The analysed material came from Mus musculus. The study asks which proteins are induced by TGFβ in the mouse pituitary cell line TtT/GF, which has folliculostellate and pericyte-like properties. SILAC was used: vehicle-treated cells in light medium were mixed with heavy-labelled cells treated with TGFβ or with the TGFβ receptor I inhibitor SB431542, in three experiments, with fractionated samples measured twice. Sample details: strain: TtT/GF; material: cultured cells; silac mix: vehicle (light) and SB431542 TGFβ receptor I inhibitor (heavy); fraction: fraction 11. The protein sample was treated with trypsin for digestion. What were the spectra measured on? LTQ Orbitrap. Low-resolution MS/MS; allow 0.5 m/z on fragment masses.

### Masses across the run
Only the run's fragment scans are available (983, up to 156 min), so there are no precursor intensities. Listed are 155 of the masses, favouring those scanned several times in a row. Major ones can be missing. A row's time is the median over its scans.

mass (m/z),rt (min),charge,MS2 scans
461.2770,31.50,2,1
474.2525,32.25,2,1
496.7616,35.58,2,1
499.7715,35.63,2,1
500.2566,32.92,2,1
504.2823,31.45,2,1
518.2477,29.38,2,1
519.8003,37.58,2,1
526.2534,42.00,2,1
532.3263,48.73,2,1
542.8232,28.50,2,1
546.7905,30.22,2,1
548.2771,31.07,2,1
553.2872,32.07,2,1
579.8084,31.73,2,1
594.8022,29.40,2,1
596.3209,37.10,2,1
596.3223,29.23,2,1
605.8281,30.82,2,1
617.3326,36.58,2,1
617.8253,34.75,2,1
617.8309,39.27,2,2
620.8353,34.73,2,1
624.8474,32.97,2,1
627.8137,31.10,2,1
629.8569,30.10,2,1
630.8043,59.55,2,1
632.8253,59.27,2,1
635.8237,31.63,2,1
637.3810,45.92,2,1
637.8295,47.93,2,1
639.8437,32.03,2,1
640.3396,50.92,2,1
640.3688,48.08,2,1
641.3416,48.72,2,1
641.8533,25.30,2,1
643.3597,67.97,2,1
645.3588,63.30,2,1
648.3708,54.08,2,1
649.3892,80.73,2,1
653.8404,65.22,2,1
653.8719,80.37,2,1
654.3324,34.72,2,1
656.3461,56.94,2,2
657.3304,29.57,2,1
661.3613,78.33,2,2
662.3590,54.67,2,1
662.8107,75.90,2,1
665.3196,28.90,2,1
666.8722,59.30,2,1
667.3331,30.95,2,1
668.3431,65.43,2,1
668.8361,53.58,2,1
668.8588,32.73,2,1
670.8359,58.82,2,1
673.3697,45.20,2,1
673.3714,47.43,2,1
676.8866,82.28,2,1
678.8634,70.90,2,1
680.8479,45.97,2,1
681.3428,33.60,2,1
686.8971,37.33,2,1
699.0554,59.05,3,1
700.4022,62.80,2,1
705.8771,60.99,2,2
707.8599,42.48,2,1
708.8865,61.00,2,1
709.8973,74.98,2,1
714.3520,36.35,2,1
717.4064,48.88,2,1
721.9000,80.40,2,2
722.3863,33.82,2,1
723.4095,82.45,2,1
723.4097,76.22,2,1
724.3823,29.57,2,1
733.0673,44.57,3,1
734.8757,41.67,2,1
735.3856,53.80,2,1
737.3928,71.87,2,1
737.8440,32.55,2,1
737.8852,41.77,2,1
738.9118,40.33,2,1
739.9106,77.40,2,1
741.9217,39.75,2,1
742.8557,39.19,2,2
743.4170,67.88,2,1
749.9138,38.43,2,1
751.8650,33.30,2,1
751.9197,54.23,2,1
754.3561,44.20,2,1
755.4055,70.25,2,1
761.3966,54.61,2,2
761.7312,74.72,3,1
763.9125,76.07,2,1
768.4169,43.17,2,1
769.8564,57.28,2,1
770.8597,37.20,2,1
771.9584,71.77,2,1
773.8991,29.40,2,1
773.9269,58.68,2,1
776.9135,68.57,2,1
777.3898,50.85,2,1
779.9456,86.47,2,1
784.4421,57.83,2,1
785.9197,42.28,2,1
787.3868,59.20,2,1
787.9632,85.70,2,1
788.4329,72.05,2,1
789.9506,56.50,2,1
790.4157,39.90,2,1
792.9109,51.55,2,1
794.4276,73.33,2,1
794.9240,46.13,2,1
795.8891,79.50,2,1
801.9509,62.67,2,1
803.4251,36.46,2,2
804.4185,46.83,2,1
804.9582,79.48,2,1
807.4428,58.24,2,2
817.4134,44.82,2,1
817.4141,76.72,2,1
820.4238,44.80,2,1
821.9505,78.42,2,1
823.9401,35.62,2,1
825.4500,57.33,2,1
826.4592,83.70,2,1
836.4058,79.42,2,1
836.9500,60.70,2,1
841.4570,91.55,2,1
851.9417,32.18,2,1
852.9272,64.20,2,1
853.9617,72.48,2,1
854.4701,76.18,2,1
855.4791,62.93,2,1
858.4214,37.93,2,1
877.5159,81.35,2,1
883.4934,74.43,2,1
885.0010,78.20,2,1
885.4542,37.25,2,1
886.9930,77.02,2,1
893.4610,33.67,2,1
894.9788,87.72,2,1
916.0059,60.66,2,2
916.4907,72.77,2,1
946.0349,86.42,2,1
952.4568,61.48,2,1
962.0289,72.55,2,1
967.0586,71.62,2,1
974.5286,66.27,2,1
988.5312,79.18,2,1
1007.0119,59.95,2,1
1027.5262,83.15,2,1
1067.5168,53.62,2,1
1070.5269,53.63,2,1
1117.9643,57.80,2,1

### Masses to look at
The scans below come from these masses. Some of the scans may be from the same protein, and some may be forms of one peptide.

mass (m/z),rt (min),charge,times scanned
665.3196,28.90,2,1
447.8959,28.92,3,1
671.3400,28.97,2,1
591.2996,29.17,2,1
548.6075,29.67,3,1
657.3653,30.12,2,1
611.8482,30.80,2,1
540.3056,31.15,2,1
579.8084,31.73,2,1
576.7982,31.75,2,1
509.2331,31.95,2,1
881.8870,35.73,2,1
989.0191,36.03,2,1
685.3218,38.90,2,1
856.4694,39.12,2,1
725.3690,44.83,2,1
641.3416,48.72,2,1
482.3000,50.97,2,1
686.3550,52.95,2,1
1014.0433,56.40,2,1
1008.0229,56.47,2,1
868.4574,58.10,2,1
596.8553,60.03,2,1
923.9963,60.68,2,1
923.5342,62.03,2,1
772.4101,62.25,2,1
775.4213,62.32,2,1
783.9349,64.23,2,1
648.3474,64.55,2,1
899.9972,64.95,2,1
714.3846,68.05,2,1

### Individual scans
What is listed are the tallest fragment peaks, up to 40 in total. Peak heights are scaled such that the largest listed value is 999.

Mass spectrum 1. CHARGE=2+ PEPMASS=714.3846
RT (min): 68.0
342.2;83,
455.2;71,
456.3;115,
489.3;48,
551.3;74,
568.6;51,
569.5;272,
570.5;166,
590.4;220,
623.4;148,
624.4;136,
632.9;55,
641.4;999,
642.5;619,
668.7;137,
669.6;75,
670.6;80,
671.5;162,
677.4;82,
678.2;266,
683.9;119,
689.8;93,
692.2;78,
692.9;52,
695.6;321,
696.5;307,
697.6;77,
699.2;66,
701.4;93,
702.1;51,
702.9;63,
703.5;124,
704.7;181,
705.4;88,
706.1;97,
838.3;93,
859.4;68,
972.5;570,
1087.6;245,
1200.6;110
Best match: LNIDPATITWQR 99%
Peak assignments:
489.3  y3 +WQR
590.4  y4 +T
703.5  y5 +I
972.5  y8 +PAT
1087.6  y9 +D
1200.6  y10 +I
456.3  b4
838.3  b8
705.4  p-H2O 2+

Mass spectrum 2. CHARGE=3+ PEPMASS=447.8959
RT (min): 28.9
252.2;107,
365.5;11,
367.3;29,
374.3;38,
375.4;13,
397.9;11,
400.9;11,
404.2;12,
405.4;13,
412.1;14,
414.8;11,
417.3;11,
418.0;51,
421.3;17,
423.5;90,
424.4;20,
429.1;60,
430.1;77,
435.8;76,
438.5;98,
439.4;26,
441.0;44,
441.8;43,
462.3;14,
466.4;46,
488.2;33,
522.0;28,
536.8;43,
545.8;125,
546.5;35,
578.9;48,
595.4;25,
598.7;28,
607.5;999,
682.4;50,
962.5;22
Best match: GAGNR(+6.02)PGMEVDAR(+6.02) 99%
Peak assignments:
252.2  y2 +AR(+6.02)
367.3  y3 +D
466.4  y4 +V
595.4  y5 +E
441.0  y8 2+ +PGM
522.0  y9 2+ +R(+6.02)
578.9  y10 2+ +N
607.5  y11 2+ +G
429.1  y12 3+ +A
374.3  b8 2+
438.5  b9 2+ +E
488.2  b10 2+ +V
545.8  b11 2+ +D

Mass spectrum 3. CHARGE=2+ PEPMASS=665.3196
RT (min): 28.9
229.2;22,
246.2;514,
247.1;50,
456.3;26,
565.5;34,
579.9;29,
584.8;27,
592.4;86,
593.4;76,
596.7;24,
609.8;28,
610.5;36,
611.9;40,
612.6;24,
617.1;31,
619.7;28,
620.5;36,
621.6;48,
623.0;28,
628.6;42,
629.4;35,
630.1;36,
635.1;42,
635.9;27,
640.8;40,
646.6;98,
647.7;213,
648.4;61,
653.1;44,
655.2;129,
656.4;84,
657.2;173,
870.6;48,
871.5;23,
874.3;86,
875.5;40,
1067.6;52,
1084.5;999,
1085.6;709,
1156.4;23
Best match: GAGNRPGMEVDAR 90%
Peak assignments:
246.2  y2 +AR
874.3  y8
456.3  b5
870.6  b9
1084.5  b11 +VD
229.2  y2-NH3
1067.6  b11-NH3
592.4  b7-H2O or y11-H2O 2+
657.2  p-NH3 2+
871.5  b9 isotope
875.5  y8 isotope
1085.6  b11 isotope

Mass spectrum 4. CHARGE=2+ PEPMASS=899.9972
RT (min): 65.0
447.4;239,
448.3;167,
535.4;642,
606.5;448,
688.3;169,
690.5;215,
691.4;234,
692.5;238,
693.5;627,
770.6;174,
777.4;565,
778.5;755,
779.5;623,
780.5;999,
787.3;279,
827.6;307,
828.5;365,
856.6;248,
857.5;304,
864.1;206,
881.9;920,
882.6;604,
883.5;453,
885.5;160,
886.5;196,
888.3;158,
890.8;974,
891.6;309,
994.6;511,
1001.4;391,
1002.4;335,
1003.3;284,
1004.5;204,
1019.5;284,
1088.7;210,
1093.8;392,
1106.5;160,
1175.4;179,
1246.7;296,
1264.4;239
Best match: YEAAGTLVTLSSAPTAIK(+6.02) 90%
Peak assignments:
535.4  y5
606.5  y6 +A
693.5  y7 +S
780.5  y8 +S
447.4  y9 2+ +L
994.6  y10 +T
1093.8  y11 +V
1019.5  b10
1106.5  b11 +S
688.3  b7-H2O
787.3  b8-H2O
1088.7  b11-H2O
1246.7  b13-H2O
890.8  p-H2O 2+

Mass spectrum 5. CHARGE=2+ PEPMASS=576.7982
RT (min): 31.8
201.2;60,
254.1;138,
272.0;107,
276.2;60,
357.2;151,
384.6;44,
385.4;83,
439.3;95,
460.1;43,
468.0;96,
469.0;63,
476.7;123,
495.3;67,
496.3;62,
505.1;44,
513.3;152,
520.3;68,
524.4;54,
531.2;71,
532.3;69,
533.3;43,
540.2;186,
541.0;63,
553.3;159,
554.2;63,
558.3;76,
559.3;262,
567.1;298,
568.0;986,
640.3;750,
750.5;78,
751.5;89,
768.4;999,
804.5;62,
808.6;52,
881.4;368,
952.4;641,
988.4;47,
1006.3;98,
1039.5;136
Best match: LSALQSNYEK 99%
Peak assignments:
276.2  y2 +EK
439.3  y3 +Y
553.3  y4 +N
640.3  y5 +S
768.4  y6 +Q
384.6  y6 2+
881.4  y7 +L
952.4  y8 +A
476.7  y8 2+
1039.5  y9 +S
520.3  y9 2+
201.2  b2 +LS
272.0  b3 +A
385.4  b4 +L
513.3  b5 +Q
1006.3  b9
468.0  y8-H2O 2+
254.1  b3-H2O
495.3  b5-H2O
988.4  b9-H2O
357.2  a4
568.0  p-H2O 2+
554.2  y4 isotope

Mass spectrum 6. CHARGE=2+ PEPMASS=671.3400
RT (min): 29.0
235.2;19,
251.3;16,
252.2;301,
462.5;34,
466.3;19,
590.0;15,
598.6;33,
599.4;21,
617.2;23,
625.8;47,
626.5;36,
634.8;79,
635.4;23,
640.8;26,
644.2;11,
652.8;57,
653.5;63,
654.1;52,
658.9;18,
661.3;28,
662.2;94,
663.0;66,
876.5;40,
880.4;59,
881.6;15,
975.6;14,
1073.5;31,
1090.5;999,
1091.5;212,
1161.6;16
Best match: GAGNR(+6.02)PGMEVDAR(+6.02) 90%
Peak assignments:
252.2  y2 +AR(+6.02)
466.3  y4 +VD
880.4  y8
462.5  b5
876.5  b9
975.6  b10 +V
1090.5  b11 +D
1161.6  b12 +A
1073.5  b11-NH3
662.2  p-H2O 2+
881.6  y8 isotope
1091.5  b11 isotope

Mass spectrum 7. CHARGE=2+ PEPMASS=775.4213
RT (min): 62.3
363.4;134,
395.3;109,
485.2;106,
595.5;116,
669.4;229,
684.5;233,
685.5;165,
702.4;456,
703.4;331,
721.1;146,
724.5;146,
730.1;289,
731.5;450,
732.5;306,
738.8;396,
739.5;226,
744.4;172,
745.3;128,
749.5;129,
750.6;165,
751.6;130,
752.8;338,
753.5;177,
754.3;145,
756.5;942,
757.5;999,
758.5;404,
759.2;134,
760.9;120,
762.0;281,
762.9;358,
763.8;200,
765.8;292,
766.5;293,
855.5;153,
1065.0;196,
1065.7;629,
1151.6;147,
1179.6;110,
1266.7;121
Best match: VLASNPIMESIGNAK(+6.02) 90%
Peak assignments:
395.3  y4
595.5  y6 +SI
724.5  y7 +E
855.5  y8 +M
1065.7  y10 +PI
1179.6  y11 +N
1266.7  y12 +S
669.4  y13 2+ +A
485.2  b5
766.5  p-H2O 2+

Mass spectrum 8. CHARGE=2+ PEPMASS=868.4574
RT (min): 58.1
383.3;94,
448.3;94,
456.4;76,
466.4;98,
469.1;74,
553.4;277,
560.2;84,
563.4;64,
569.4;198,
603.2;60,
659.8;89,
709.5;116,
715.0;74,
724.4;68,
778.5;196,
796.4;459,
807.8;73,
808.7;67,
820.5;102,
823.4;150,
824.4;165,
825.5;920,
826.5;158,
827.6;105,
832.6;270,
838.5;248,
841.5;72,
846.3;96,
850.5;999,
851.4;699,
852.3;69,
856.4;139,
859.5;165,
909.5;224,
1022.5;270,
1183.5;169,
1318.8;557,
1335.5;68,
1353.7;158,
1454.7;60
Best match: ASMQPAQIAEGVGITTR(+6.02) 99%
Peak assignments:
383.3  y3 +TTR(+6.02)
553.4  y5 +GI
709.5  y7 +GV
838.5  y8 +E
909.5  y9 +A
1318.8  y13
659.8  y13 2+
1183.5  b12
1353.7  b14 +GI
1454.7  b15 +T
820.5  y8-H2O
715.0  y14-H2O 2+
859.5  p-H2O 2+

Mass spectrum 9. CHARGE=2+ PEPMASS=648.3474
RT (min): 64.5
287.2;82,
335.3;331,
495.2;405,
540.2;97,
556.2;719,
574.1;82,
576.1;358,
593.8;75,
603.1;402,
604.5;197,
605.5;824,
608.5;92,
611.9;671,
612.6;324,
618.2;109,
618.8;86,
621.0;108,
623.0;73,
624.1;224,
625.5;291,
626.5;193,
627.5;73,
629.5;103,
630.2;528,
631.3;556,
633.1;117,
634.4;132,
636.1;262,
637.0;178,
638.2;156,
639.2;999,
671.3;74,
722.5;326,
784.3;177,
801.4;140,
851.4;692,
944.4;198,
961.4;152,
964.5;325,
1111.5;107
Best match: LAFIENLC(+57.02)GPR(+6.02) 99%
Peak assignments:
335.3  y3 +GPR(+6.02)
495.2  y4 +C(+57.02)
608.5  y5 +L
722.5  y6 +N
851.4  y7 +E
964.5  y8 +I
1111.5  y9 +F
801.4  b7
961.4  b8 +C(+57.02)
671.3  b6-NH3
784.3  b7-NH3
944.4  b8-NH3
639.2  p-H2O 2+

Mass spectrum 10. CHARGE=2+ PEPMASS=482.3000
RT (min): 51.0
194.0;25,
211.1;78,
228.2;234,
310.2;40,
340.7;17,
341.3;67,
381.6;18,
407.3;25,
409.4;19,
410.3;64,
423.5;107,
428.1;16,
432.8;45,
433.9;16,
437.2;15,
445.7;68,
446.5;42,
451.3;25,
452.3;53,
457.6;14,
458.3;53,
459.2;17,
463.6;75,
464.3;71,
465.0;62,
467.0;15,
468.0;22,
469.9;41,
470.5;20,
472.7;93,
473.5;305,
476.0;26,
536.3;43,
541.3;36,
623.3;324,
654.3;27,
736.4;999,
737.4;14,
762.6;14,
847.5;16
Best match: VQLSLLER(+6.02) 99%
Peak assignments:
310.2  y2 +ER(+6.02)
536.3  y4 +LL
623.3  y5 +S
736.4  y6 +L
432.8  y7 2+ +Q
228.2  b2 +VQ
341.3  b3 +L
541.3  b5 +SL
654.3  b6 +L
211.1  b2-NH3
410.3  b4-H2O
473.5  p-H2O 2+
737.4  y6 isotope

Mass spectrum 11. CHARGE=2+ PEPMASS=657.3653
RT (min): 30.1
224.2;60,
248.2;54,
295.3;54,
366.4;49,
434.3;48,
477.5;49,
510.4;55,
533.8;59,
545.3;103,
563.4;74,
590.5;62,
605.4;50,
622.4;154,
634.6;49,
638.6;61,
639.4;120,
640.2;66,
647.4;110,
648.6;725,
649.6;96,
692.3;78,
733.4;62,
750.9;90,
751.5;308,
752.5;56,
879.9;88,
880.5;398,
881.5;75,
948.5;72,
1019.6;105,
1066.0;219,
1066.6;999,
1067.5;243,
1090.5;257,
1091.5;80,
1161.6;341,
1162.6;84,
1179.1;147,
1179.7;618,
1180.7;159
Best match: K(+6.02)LWEEQQAAAK(+6.02) 99%
Peak assignments:
224.2  y2 +AK(+6.02)
295.3  y3 +A
366.4  y4 +A
622.4  y6 +QQ
751.5  y7 +E
880.5  y8 +E
1066.6  y9 +W
533.8  y9 2+
1179.7  y10 +L
590.5  y10 2+
248.2  b2 +K(+6.02)L
434.3  b3 +W
563.4  b4 +E
692.3  b5 +E
948.5  b7 +QQ
1019.6  b8 +A
510.4  b8 2+
1090.5  b9 +A
1161.6  b10 +A
477.5  y5-NH3
605.4  y6-NH3
733.4  y7-H2O
545.3  b4-H2O
648.6  p-H2O 2+
752.5  y7 isotope
881.5  y8 isotope
1067.5  y9 isotope
1091.5  b9 isotope
1162.6  b10 isotope
1180.7  y10 isotope

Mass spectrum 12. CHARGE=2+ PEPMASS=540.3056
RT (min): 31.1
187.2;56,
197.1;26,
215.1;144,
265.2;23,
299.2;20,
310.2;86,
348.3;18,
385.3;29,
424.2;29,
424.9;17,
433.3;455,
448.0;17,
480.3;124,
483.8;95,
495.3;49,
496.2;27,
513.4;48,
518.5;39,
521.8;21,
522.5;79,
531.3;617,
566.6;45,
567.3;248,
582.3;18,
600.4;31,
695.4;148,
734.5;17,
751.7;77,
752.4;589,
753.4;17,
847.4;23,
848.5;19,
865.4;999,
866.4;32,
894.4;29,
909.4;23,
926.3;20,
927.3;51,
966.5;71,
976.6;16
Best match: ITIGQSPTEK(+6.02) 99%
Peak assignments:
480.3  y4
567.3  y5 +S
695.4  y6 +Q
752.4  y7 +G
865.4  y8 +I
433.3  y8 2+
966.5  y9 +T
483.8  y9 2+
215.1  b2 +IT
385.3  b4 +IG
513.4  b5 +Q
600.4  b6 +S
265.2  y2-NH3
847.4  y8-H2O
424.2  y8-H2O 2+
197.1  b2-H2O
310.2  b3-H2O
495.3  b5-H2O
909.4  b9-H2O
187.2  a2
531.3  p-H2O 2+
753.4  y7 isotope
866.4  y8 isotope

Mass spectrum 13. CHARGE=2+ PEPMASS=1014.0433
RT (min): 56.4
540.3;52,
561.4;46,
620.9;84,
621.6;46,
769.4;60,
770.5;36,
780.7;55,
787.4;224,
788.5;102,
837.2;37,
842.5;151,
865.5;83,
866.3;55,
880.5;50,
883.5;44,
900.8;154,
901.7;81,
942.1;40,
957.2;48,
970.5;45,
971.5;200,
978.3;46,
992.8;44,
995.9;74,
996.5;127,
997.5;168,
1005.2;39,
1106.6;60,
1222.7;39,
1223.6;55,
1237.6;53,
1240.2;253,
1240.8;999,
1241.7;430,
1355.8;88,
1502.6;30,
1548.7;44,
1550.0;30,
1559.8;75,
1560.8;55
Best match: ILAGLGFDPEMQNR(+6.02)PTQK(+6.02) 99%
Peak assignments:
883.5  y7
1240.8  y10 +PEM
620.9  y10 2+
1355.8  y11 +D
1502.6  y12 +F
1559.8  y13 +G
837.2  y14 2+ +L
900.8  y16 2+ +AG
787.4  b8
1548.7  b14
996.5  y8-H2O
997.5  y8-NH3
1222.7  y10-H2O
1223.6  y10-NH3
769.4  b8-H2O
865.5  y7-H2O or y15 2+
1005.2  p-H2O 2+
770.5  b8-H2O isotope
788.5  b8 isotope
1241.7  y10 isotope
1560.8  y13 isotope

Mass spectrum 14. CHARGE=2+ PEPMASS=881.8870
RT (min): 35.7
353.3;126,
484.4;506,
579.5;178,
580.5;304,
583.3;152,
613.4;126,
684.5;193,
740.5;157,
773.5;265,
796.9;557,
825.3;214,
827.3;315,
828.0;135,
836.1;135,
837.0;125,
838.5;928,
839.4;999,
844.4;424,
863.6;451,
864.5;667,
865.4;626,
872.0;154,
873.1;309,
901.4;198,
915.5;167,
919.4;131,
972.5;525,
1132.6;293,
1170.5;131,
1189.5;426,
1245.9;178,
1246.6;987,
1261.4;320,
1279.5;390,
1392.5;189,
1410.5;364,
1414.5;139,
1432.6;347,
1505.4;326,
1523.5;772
Best match: LGC(+57.02)GEGGC(+57.02)GAC(+57.02)TVMISK(+6.02) 99%
Peak assignments:
353.3  y3 +ISK(+6.02)
484.4  y4 +M
583.3  y5 +V
684.5  y6 +T
844.4  y7 +C(+57.02)
915.5  y8 +A
972.5  y9 +G
1132.6  y10 +C(+57.02)
1189.5  y11 +G
1246.6  y12 +G
1432.6  y14 +GE
796.9  y15 2+ +C(+57.02)
825.3  y16 2+ +G
919.4  b10
1279.5  b13 +C(+57.02)TV
1410.5  b14 +M
1523.5  b15 +I
901.4  b10-H2O
1392.5  b14-H2O
873.1  p-H2O 2+

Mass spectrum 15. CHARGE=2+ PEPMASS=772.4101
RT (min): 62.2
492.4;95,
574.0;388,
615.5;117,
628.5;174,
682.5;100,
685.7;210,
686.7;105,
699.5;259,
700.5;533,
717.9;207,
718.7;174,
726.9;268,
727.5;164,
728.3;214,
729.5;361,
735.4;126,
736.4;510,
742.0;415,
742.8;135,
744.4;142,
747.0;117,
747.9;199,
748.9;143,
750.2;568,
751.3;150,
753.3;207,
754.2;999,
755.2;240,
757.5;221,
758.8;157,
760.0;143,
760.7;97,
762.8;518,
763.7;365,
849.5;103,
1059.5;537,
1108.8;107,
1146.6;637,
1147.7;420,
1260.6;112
Against scan 7, the neutral mass is about 6.02 Da lighter. Moved by the same mass: scan 7's y8 to 849.5, y10 to 1059.5, y12 to 1260.6.
Best match: VLASNPIMESIGNAK 90%
Peak assignments:
849.5  y8
1059.5  y10 +PI
1260.6  y12 +SN

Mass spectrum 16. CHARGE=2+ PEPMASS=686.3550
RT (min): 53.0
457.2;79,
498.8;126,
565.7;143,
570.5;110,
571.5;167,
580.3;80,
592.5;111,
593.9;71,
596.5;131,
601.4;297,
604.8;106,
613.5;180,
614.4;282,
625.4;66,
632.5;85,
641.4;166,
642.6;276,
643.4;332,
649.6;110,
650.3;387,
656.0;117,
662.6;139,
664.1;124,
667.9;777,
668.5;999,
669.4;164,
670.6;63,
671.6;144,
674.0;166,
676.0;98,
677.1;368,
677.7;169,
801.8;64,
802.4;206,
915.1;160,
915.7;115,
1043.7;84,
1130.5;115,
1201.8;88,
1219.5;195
Best match: AVASQLDC(+57.02)NFLK(+6.02) 99%
Peak assignments:
802.4  y6
1043.7  y8 +QL
1130.5  y9 +S
565.7  y9 2+
601.4  y10 2+ +A
457.2  b5
1219.5  b11
677.1  p-H2O 2+

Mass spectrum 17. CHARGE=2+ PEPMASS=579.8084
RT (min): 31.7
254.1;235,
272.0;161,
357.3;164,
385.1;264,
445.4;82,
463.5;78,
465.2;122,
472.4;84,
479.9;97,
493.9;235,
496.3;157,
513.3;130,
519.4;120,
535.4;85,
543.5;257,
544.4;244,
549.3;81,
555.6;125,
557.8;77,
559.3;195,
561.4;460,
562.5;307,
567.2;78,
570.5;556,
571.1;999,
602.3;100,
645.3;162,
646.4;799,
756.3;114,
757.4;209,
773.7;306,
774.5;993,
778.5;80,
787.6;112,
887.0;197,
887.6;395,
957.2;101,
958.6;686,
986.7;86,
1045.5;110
Against scan 5, this peptide measures about 6.02 Da heavier. Shared peaks include that scan's b3, b4 and b5. Moved by the same mass: scan 5's y3 to 445.4, y4 to 559.3, y5 to 646.4, y6 to 774.5, y7 to 887.6.
Best match: LSALQSNYEK(+6.02) 99%
Peak assignments:
445.4  y3 +YEK(+6.02)
559.3  y4 +N
646.4  y5 +S
774.5  y6 +Q
887.6  y7 +L
958.6  y8 +A
479.9  y8 2+
1045.5  y9 +S
272.0  b3 +LSA
385.1  b4 +L
513.3  b5 +Q
756.3  y6-H2O
757.4  y6-NH3
254.1  b3-H2O
496.3  b5-NH3
357.3  a4
571.1  p-H2O 2+

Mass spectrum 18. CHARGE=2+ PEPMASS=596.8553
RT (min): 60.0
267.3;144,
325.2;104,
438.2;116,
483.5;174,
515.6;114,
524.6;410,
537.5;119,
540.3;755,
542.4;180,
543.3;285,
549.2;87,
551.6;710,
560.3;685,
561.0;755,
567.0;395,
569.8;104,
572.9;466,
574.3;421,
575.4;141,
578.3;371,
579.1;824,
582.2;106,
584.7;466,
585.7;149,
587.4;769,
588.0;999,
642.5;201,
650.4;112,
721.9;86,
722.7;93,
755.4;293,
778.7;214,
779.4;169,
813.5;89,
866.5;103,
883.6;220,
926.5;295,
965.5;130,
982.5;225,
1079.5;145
Best match: IPVQLVFENK(+6.02) 99%
Peak assignments:
267.3  y2 +NK(+6.02)
543.3  y4 +FE
642.5  y5 +V
755.4  y6 +L
883.6  y7 +Q
982.5  y8 +V
1079.5  y9 +P
540.3  y9 2+
438.2  b4
551.6  b5 +L
650.4  b6 +V
926.5  b8 +FE
866.5  y7-NH3
965.5  y8-NH3
779.4  b7-H2O
588.0  p-H2O 2+

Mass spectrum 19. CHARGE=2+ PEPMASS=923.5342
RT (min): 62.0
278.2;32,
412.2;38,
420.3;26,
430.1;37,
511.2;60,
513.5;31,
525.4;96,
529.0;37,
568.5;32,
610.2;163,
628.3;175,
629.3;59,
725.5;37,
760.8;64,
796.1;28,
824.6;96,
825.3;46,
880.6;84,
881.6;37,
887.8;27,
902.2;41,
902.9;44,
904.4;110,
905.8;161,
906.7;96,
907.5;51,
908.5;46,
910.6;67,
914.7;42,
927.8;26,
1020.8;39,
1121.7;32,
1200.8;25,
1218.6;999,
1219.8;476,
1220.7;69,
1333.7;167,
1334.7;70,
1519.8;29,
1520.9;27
Best match: VVGAWDPTVPVAEIK(+6.02)PR(+6.02) 99%
Peak assignments:
278.2  y2 +PR(+6.02)
412.2  y3 +K(+6.02)
525.4  y4 +I
725.5  y6 +AE
1020.8  y9 +VPV
1218.6  y11 +PT
1333.7  y12 +D
1519.8  y13 +W
796.1  y14 2+ +A
628.3  b6
1200.8  y11-H2O
610.2  b6-H2O
824.6  y7 or y15 2+
914.7  p-H2O 2+
629.3  b6 isotope
1219.8  y11 isotope
1334.7  y12 isotope
1520.9  y13 isotope

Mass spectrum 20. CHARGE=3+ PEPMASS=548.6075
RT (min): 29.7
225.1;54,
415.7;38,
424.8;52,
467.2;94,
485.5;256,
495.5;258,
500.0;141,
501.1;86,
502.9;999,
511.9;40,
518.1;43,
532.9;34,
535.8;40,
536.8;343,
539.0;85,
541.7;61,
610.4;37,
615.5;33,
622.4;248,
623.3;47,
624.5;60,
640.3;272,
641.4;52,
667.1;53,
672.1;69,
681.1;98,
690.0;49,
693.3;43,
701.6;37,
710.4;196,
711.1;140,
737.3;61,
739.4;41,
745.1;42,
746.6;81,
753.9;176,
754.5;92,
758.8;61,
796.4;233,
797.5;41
Best match: HSSAAADAHGEGSSLLK(+6.02) 99%
Peak assignments:
610.4  y6
739.4  y7 +E
796.4  y8 +G
467.2  y9 2+ +H
502.9  y10 2+ +A
667.1  y14 2+
710.4  y15 2+ +S
753.9  y16 2+ +S
225.1  b2 +HS
640.3  b7
424.8  b9 2+ +AH
690.0  b15 2+
746.6  b16 2+ +L
693.3  b8-H2O
622.4  y13-H2O 2+ or b7-H2O
641.4  b7 isotope
797.5  y8 isotope

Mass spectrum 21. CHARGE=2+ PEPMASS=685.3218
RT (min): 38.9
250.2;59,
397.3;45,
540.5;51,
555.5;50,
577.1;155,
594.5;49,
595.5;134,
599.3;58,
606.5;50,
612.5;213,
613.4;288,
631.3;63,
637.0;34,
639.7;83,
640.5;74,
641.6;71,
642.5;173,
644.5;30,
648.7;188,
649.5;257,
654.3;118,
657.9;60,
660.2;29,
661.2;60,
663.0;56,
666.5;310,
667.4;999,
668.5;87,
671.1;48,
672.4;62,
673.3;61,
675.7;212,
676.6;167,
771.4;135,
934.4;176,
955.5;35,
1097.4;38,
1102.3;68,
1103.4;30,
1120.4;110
Best match: GTNYYSETGFPK(+6.02) 99%
Peak assignments:
250.2  y2 +PK(+6.02)
397.3  y3 +F
555.5  y5 +TG
771.4  y7 +SE
934.4  y8 +Y
1097.4  y9 +Y
606.5  y10 2+ +N
599.3  b5
1120.4  b10
955.5  b9-H2O
1102.3  b10-H2O

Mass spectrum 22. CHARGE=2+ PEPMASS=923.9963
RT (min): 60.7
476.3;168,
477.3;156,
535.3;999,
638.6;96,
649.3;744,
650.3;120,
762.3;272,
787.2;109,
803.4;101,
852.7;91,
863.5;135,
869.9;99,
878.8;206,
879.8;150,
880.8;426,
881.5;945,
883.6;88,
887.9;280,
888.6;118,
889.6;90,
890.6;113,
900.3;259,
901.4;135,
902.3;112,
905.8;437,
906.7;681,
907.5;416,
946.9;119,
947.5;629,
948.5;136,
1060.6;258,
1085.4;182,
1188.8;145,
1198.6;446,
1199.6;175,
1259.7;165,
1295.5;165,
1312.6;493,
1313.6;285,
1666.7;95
Best match: IQAQFAQLGQLNPQER(+6.02) 99%
Peak assignments:
535.3  y4
649.3  y5 +N
762.3  y6 +L
890.6  y7 +Q
947.5  y8 +G
1060.6  y9 +L
1188.8  y10 +Q
1259.7  y11 +A
803.4  y14 2+ +AQF
787.2  b7
900.3  b8 +L
1085.4  b10 +GQ
1198.6  b11 +L
1312.6  b12 +N
1666.7  b15 +PQE
650.3  y5 isotope
901.4  b8 isotope
948.5  y8 isotope
1199.6  b11 isotope
1313.6  b12 isotope

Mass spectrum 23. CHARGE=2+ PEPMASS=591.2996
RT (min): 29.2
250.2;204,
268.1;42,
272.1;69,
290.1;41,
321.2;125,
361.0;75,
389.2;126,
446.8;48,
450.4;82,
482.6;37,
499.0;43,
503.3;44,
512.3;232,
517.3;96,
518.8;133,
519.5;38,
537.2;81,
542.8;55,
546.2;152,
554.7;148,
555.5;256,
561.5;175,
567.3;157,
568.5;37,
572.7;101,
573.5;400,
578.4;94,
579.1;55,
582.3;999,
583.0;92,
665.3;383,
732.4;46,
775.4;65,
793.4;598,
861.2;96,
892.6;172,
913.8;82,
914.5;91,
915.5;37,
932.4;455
Best match: ASMVQSQEAPK(+6.02) 99%
Peak assignments:
250.2  y2 +PK(+6.02)
321.2  y3 +A
450.4  y4 +E
578.4  y5 +Q
665.3  y6 +S
793.4  y7 +Q
892.6  y8 +V
446.8  y8 2+
512.3  y9 2+ +M
290.1  b3 +ASM
389.2  b4 +V
517.3  b5 +Q
732.4  b7 +SQ
932.4  b9 +EA
775.4  y7-H2O
503.3  y9-H2O 2+
272.1  b3-H2O
582.3  p-H2O 2+

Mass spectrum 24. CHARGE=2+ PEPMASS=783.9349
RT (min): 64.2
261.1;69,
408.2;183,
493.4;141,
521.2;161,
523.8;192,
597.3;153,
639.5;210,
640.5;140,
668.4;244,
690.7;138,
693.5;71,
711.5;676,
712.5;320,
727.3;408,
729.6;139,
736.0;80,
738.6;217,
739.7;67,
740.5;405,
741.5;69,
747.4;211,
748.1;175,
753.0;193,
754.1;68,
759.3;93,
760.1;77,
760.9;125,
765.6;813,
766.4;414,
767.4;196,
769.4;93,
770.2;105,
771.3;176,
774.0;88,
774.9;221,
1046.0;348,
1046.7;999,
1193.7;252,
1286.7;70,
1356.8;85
Best match: IPYFPANQEILQK(+6.02) 85% / other 15%
Peak assignments:
1046.7  y9
523.8  y9 2+
1193.7  y10 +F
597.3  y10 2+
1356.8  y11 +Y
727.3  y12 2+ +P
521.2  b4
1286.7  b11
747.4  y6-NH3
493.4  a4
774.9  p-H2O 2+

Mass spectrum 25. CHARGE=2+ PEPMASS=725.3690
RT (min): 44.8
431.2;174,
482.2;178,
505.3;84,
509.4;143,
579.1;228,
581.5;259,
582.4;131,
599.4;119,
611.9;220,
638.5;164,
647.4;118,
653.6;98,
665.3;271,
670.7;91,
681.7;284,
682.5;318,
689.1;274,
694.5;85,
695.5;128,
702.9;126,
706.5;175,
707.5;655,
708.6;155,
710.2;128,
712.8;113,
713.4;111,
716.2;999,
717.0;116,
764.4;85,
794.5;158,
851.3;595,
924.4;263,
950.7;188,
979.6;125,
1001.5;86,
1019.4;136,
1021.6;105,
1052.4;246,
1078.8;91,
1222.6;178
Best match: GVNTGAVGSYIYDK(+6.02) 99%
Peak assignments:
431.2  y3 +YDK(+6.02)
707.5  y5 +YI
794.5  y6 +S
851.3  y7 +G
950.7  y8 +V
1021.6  y9 +A
647.4  y12 2+ +NTG
599.4  b7
1019.4  b11
482.2  b6-H2O
1001.5  b11-H2O
638.5  b8-H2O or y12-H2O 2+
716.2  p-H2O 2+
708.6  y5 isotope

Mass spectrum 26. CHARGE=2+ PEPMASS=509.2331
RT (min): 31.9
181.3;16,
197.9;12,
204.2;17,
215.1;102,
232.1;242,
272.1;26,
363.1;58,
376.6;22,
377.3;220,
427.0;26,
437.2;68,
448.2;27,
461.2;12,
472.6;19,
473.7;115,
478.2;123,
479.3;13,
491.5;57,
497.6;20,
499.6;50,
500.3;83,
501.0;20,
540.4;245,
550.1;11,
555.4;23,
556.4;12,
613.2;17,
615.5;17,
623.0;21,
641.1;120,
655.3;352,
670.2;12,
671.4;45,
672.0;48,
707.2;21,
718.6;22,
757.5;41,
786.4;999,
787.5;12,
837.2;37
Best match: AC(+57.02)MDYPVR(+6.02) 99%
Peak assignments:
377.3  y3 +PVR(+6.02)
540.4  y4 +Y
655.3  y5 +D
786.4  y6 +M
473.7  y7 2+ +C(+57.02)
232.1  b2 +AC(+57.02)
363.1  b3 +M
478.2  b4 +D
641.1  b5 +Y
837.2  b7 +PV
623.0  b5-H2O
500.3  p-H2O 2+
479.3  b4 isotope
787.5  y6 isotope

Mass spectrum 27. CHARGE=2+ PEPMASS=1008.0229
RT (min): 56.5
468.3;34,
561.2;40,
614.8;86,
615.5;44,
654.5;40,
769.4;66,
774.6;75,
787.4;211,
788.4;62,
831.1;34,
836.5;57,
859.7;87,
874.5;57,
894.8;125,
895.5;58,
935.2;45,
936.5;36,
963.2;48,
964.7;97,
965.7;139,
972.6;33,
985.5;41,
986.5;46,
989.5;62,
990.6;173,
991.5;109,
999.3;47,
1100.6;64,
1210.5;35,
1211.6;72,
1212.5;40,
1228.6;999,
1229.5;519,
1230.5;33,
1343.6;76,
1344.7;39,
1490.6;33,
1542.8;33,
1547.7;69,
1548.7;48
Against scan 13, the neutral mass is about 12.04 Da lighter. Shared peaks include that scan's b8. Shifted by that mass, divided by the ion's charge: that scan's y10 to 1228.6, y10 2+ to 614.8, y11 to 1343.6, y12 to 1490.6, y13 to 1547.7.
Best match: ILAGLGFDPEMQNRPTQK 99%
Peak assignments:
1228.6  y10
614.8  y10 2+
1343.6  y11 +D
1490.6  y12 +F
1547.7  y13 +G
774.6  y13 2+
831.1  y14 2+ +L
859.7  y15 2+ +G
894.8  y16 2+ +A
468.3  b5
787.4  b8 +GFD
1542.8  b14
1210.5  y10-H2O
1211.6  y10-NH3
654.5  b7-H2O
769.4  b8-H2O
788.4  b8 isotope
1212.5  y10-NH3 isotope
1229.5  y10 isotope
1344.7  y11 isotope
1548.7  y13 isotope

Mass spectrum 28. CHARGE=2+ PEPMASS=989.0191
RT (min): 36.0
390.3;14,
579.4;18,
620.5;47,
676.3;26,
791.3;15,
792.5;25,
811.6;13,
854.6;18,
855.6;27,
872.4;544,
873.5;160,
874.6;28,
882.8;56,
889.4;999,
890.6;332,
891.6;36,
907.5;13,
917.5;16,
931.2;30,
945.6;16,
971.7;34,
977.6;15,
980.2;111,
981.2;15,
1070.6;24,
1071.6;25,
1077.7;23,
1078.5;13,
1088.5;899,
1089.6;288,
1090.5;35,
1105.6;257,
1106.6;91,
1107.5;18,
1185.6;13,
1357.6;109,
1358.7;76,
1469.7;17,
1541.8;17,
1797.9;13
Best match: VNPFR(+6.02)PGDSEPPVAAGAQR(+6.02) 90%
Peak assignments:
579.4  y6
872.4  y9 +PPV
1088.5  y11 +SE
1357.6  y14 +PGD
882.8  y17 2+ +PFR(+6.02)
620.5  b5
889.4  b8 +PGD
1105.6  b10 +SE
1469.7  b14
855.6  y9-NH3
1070.6  y11-H2O
1071.6  y11-NH3
1077.7  a10
980.2  p-H2O 2+
873.5  y9 isotope
890.6  b8 isotope
1089.6  y11 isotope
1106.6  b10 isotope
1358.7  y14 isotope

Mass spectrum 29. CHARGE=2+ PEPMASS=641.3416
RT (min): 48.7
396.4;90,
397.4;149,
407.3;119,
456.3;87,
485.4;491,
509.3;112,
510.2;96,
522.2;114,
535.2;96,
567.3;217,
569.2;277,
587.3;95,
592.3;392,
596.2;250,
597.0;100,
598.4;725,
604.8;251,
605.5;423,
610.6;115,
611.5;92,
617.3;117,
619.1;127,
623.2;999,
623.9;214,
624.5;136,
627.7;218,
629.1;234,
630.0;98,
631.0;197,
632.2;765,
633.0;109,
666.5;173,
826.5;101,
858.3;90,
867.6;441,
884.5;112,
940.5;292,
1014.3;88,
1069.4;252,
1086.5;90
Best match: LVENC(+57.02)VC(+57.02)LLR(+6.02) 99%
Peak assignments:
407.3  y3 +LLR(+6.02)
567.3  y4 +C(+57.02)
666.5  y5 +V
826.5  y6 +C(+57.02)
940.5  y7 +N
1069.4  y8 +E
456.3  b4
598.4  b5-H2O
858.3  b7-NH3
632.2  p-H2O 2+

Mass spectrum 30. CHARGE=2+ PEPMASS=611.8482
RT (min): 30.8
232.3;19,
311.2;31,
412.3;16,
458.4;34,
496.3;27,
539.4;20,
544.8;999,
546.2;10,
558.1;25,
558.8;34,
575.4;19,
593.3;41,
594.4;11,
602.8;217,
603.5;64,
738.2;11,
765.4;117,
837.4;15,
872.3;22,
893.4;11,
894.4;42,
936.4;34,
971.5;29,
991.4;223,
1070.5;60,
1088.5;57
Best match: K(+6.02)PPEPGMEVVK(+6.02) 99%
Peak assignments:
765.4  y7
894.4  y8 +E
991.4  y9 +P
496.3  y9 2+
1088.5  y10 +P
544.8  y10 2+
458.4  b4
872.3  b8
971.5  b9 +V
593.3  y5-H2O
311.2  b3-H2O
602.8  p-H2O 2+

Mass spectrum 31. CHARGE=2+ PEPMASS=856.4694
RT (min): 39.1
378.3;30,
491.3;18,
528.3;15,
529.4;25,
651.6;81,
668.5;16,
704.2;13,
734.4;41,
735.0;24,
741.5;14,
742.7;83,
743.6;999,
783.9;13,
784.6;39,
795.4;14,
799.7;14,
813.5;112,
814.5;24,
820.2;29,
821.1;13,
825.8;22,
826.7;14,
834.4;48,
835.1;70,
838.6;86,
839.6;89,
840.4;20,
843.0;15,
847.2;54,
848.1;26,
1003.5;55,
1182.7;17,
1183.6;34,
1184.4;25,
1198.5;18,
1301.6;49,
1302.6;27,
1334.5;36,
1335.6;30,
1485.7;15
Best match: LLPSPSNPSAQELPQK(+6.02) 90%
Peak assignments:
378.3  y3 +PQK(+6.02)
1003.5  y9
1301.6  y12 +PSN
651.6  y12 2+
743.6  y14 2+ +PS
1334.5  b13
734.4  y14-H2O 2+
1302.6  y12 isotope
1335.6  b13 isotope

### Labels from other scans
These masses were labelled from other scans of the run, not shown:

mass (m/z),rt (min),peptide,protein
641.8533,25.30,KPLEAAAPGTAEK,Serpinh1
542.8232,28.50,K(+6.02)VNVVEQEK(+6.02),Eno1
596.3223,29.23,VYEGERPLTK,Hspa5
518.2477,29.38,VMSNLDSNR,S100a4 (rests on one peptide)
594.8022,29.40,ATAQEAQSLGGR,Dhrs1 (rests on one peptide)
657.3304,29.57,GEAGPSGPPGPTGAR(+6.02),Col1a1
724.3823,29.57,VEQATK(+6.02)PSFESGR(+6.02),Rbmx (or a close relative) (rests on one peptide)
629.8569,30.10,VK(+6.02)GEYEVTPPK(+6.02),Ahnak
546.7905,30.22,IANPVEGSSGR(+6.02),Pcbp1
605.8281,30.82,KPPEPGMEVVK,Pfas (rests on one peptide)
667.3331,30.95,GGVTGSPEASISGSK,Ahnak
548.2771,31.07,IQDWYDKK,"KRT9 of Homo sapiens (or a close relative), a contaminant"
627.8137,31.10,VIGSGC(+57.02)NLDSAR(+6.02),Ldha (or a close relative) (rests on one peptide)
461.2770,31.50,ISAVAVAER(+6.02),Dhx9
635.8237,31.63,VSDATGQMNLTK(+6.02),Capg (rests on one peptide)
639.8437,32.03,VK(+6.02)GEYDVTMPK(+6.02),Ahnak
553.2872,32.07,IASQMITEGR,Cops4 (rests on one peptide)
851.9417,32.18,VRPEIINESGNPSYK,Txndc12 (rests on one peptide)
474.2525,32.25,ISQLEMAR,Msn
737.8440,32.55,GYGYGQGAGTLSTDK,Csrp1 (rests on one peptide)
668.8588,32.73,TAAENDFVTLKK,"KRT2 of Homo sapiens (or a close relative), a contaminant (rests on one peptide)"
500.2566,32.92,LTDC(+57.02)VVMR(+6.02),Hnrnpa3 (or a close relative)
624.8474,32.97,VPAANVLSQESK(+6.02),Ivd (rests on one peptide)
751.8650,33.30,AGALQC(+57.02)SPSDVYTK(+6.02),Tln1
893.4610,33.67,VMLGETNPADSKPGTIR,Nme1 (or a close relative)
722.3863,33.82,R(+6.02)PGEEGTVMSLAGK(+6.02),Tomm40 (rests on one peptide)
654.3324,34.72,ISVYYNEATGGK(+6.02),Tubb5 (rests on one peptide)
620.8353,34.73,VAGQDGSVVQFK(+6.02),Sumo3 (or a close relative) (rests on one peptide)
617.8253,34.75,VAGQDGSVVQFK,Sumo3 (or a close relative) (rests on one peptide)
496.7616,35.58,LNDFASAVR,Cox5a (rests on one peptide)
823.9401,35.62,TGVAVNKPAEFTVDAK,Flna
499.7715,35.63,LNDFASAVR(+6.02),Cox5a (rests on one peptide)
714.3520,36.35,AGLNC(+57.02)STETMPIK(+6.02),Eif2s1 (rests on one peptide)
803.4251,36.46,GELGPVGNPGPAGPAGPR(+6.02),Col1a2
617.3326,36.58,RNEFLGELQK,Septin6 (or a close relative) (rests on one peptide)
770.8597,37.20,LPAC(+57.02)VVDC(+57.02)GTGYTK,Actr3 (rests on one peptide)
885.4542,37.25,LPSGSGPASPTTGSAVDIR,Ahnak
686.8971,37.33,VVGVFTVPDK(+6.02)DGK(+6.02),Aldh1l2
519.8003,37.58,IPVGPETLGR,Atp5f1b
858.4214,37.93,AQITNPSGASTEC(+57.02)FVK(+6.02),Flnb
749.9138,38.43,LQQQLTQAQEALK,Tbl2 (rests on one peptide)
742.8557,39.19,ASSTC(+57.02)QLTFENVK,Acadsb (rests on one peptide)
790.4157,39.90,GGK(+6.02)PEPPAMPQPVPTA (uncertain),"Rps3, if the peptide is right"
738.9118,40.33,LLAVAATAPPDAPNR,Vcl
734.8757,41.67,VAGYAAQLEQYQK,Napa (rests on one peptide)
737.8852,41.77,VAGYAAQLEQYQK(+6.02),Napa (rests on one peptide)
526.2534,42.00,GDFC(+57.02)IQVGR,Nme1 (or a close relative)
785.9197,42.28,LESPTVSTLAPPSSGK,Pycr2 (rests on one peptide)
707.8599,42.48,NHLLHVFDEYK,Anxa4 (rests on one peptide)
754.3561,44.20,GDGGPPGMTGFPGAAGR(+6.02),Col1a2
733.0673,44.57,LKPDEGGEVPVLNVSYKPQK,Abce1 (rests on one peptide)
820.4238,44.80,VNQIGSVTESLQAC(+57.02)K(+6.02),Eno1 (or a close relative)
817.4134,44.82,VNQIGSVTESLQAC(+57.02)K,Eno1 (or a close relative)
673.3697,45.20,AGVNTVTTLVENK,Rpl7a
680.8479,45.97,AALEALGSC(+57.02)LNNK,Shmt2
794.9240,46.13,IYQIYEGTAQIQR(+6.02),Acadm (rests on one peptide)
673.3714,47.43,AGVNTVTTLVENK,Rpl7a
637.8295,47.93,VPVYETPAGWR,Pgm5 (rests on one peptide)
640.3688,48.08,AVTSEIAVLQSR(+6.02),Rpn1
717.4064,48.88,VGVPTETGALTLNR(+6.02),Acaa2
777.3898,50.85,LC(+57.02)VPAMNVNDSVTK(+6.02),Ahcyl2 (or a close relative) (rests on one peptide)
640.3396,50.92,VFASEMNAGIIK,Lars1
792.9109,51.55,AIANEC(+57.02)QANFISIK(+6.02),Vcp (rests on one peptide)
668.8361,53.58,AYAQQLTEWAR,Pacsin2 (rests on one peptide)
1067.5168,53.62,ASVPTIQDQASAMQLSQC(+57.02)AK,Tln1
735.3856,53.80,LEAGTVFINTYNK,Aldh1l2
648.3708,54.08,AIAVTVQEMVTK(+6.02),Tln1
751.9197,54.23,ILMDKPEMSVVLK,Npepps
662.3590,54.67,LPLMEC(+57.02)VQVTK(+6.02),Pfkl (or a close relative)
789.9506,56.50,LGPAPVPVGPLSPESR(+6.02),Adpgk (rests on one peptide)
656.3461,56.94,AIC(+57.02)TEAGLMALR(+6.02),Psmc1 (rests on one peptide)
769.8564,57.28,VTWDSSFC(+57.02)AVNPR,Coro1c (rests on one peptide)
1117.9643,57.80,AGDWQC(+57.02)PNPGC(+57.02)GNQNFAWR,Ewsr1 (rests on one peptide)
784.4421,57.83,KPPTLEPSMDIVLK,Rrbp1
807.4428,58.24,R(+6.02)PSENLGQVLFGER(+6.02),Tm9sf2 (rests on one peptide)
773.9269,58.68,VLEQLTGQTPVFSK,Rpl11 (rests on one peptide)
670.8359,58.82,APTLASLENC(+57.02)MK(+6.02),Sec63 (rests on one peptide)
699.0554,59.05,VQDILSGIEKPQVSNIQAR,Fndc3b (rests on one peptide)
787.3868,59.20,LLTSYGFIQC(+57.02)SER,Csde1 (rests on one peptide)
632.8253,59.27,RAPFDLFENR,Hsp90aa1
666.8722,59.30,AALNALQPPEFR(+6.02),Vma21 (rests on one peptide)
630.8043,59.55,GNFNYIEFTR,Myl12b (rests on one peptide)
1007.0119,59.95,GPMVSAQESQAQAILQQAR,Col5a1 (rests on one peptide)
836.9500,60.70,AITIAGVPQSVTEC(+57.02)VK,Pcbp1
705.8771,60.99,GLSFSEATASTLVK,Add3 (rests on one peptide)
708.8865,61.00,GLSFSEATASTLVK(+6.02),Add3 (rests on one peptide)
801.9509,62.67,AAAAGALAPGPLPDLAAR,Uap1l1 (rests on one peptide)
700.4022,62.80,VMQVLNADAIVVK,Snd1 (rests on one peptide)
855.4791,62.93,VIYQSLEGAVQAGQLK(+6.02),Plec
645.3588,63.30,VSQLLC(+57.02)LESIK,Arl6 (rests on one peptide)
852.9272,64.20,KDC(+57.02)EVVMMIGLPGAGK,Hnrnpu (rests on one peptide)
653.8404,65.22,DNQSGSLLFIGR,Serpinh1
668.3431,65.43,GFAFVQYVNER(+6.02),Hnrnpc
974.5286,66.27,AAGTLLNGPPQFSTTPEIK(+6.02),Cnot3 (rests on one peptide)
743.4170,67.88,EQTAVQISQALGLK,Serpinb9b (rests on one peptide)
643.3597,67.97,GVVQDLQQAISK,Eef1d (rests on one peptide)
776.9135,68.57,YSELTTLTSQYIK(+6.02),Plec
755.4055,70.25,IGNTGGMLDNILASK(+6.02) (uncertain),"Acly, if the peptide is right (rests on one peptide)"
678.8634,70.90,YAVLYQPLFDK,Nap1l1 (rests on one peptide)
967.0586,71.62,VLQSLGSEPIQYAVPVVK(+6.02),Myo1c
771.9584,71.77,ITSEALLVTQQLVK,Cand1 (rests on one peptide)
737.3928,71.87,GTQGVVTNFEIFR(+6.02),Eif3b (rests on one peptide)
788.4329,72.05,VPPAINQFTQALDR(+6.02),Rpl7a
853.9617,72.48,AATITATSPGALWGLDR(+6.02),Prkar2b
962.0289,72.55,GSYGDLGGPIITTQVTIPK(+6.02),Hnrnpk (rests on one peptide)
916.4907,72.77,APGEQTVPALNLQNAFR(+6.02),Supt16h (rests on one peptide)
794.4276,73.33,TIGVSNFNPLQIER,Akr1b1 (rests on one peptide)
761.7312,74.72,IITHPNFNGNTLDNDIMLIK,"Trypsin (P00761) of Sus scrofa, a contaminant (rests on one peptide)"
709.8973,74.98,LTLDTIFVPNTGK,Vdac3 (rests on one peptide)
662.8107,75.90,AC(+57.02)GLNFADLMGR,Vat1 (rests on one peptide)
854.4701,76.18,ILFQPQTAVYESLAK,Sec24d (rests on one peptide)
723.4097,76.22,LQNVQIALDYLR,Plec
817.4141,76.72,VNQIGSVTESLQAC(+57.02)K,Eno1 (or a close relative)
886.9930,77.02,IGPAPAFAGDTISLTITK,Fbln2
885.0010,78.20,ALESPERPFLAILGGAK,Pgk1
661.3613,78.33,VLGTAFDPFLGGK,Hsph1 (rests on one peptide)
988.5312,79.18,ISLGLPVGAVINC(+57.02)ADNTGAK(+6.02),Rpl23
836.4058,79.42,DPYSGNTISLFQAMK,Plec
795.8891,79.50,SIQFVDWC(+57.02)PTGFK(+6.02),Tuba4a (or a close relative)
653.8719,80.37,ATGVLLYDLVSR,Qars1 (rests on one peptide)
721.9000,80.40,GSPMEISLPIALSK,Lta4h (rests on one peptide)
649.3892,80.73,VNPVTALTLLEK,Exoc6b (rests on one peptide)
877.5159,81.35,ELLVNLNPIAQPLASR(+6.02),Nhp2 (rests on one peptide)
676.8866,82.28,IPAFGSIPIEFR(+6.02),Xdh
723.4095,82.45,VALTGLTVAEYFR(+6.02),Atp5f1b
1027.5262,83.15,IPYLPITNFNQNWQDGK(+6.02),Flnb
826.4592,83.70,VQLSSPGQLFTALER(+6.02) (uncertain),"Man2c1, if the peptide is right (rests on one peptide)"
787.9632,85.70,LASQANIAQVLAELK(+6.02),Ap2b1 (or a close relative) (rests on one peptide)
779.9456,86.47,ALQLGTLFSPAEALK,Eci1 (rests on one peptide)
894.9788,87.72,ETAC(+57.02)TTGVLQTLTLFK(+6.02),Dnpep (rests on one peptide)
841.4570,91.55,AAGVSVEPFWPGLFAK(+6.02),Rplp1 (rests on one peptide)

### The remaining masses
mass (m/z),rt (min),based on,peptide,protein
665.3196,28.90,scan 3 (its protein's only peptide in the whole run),GAGNRPGMEVDAR,Dpysl3 (rests on one peptide)
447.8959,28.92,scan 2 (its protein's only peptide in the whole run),GAGNR(+6.02)PGMEVDAR(+6.02),Dpysl3 (rests on one peptide)
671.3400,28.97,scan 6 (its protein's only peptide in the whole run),GAGNR(+6.02)PGMEVDAR(+6.02),Dpysl3 (rests on one peptide)
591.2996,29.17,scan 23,ASMVQSQEAPK(+6.02),Rrbp1
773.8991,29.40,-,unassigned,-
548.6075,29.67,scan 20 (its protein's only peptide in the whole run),HSSAAADAHGEGSSLLK(+6.02),Oxr1 (rests on one peptide)
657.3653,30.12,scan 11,K(+6.02)LWEEQQAAAK(+6.02),Prkcsh
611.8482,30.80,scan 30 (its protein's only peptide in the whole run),K(+6.02)PPEPGMEVVK(+6.02),Pfas (rests on one peptide)
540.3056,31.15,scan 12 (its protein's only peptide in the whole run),ITIGQSPTEK(+6.02),Mthfd1 (rests on one peptide)
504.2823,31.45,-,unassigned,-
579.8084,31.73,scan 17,LSALQSNYEK(+6.02),Eea1
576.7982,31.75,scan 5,LSALQSNYEK,Eea1
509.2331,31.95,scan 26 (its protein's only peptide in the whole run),AC(+57.02)MDYPVR(+6.02),Pttg1ip (rests on one peptide)
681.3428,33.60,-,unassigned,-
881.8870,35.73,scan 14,LGC(+57.02)GEGGC(+57.02)GAC(+57.02)TVMISK(+6.02),Xdh
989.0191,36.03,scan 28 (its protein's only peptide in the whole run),VNPFR(+6.02)PGDSEPPVAAGAQR(+6.02),Zyx (rests on one peptide)
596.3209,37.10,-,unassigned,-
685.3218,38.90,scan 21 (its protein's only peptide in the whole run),GTNYYSETGFPK(+6.02),Tspan6 (rests on one peptide)
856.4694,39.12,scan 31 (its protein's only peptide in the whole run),LLPSPSNPSAQELPQK(+6.02),Aebp1 (rests on one peptide)
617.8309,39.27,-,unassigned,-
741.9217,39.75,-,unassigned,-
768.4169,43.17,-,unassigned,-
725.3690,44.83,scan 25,GVNTGAVGSYIYDK(+6.02),Crip2
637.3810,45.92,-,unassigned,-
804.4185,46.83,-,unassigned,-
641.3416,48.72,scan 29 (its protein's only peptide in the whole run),LVENC(+57.02)VC(+57.02)LLR(+6.02),Ctnnd1 (rests on one peptide)
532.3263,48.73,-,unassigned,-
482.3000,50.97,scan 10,VQLSLLER(+6.02),Mthfd1l
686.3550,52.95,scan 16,AVASQLDC(+57.02)NFLK(+6.02),Psmc6
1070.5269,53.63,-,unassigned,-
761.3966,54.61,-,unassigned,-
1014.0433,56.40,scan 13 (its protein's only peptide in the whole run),ILAGLGFDPEMQNR(+6.02)PTQK(+6.02),Abcf1 (rests on one peptide)
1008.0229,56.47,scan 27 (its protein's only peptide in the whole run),ILAGLGFDPEMQNRPTQK,Abcf1 (rests on one peptide)
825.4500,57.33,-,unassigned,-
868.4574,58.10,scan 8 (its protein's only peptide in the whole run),ASMQPAQIAEGVGITTR(+6.02),Numa1 (rests on one peptide)
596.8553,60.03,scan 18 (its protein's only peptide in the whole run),IPVQLVFENK(+6.02),Cd109 (rests on one peptide)
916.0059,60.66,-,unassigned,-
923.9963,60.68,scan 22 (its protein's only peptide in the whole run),IQAQFAQLGQLNPQER(+6.02),Stat5a (or a close relative) (rests on one peptide)
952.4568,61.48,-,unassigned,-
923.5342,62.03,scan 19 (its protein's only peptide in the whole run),VVGAWDPTVPVAEIK(+6.02)PR(+6.02),Gpx7 (rests on one peptide)
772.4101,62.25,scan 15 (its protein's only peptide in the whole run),VLASNPIMESIGNAK,Myo5a (rests on one peptide)
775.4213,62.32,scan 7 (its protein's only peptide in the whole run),VLASNPIMESIGNAK(+6.02),Myo5a (rests on one peptide)
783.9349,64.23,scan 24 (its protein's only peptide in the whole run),IPYFPANQEILQK(+6.02),Adss1 (rests on one peptide)
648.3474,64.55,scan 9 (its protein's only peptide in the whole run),LAFIENLC(+57.02)GPR(+6.02),Ecm1 (rests on one peptide)
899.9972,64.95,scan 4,YEAAGTLVTLSSAPTAIK(+6.02),Copb1
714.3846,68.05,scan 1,LNIDPATITWQR,Mthfd1l
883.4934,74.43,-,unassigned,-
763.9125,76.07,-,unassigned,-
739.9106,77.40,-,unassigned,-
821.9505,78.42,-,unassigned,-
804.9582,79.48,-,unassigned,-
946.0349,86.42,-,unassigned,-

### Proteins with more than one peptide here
- Scans 1 and 10: 2 peptides of Monofunctional C1-tetrahydrofolate synthase, mitochondrial (Mthfd1l, Q3V3R1). These scans cover residues 397-404 and 563-574 of its 977 residues.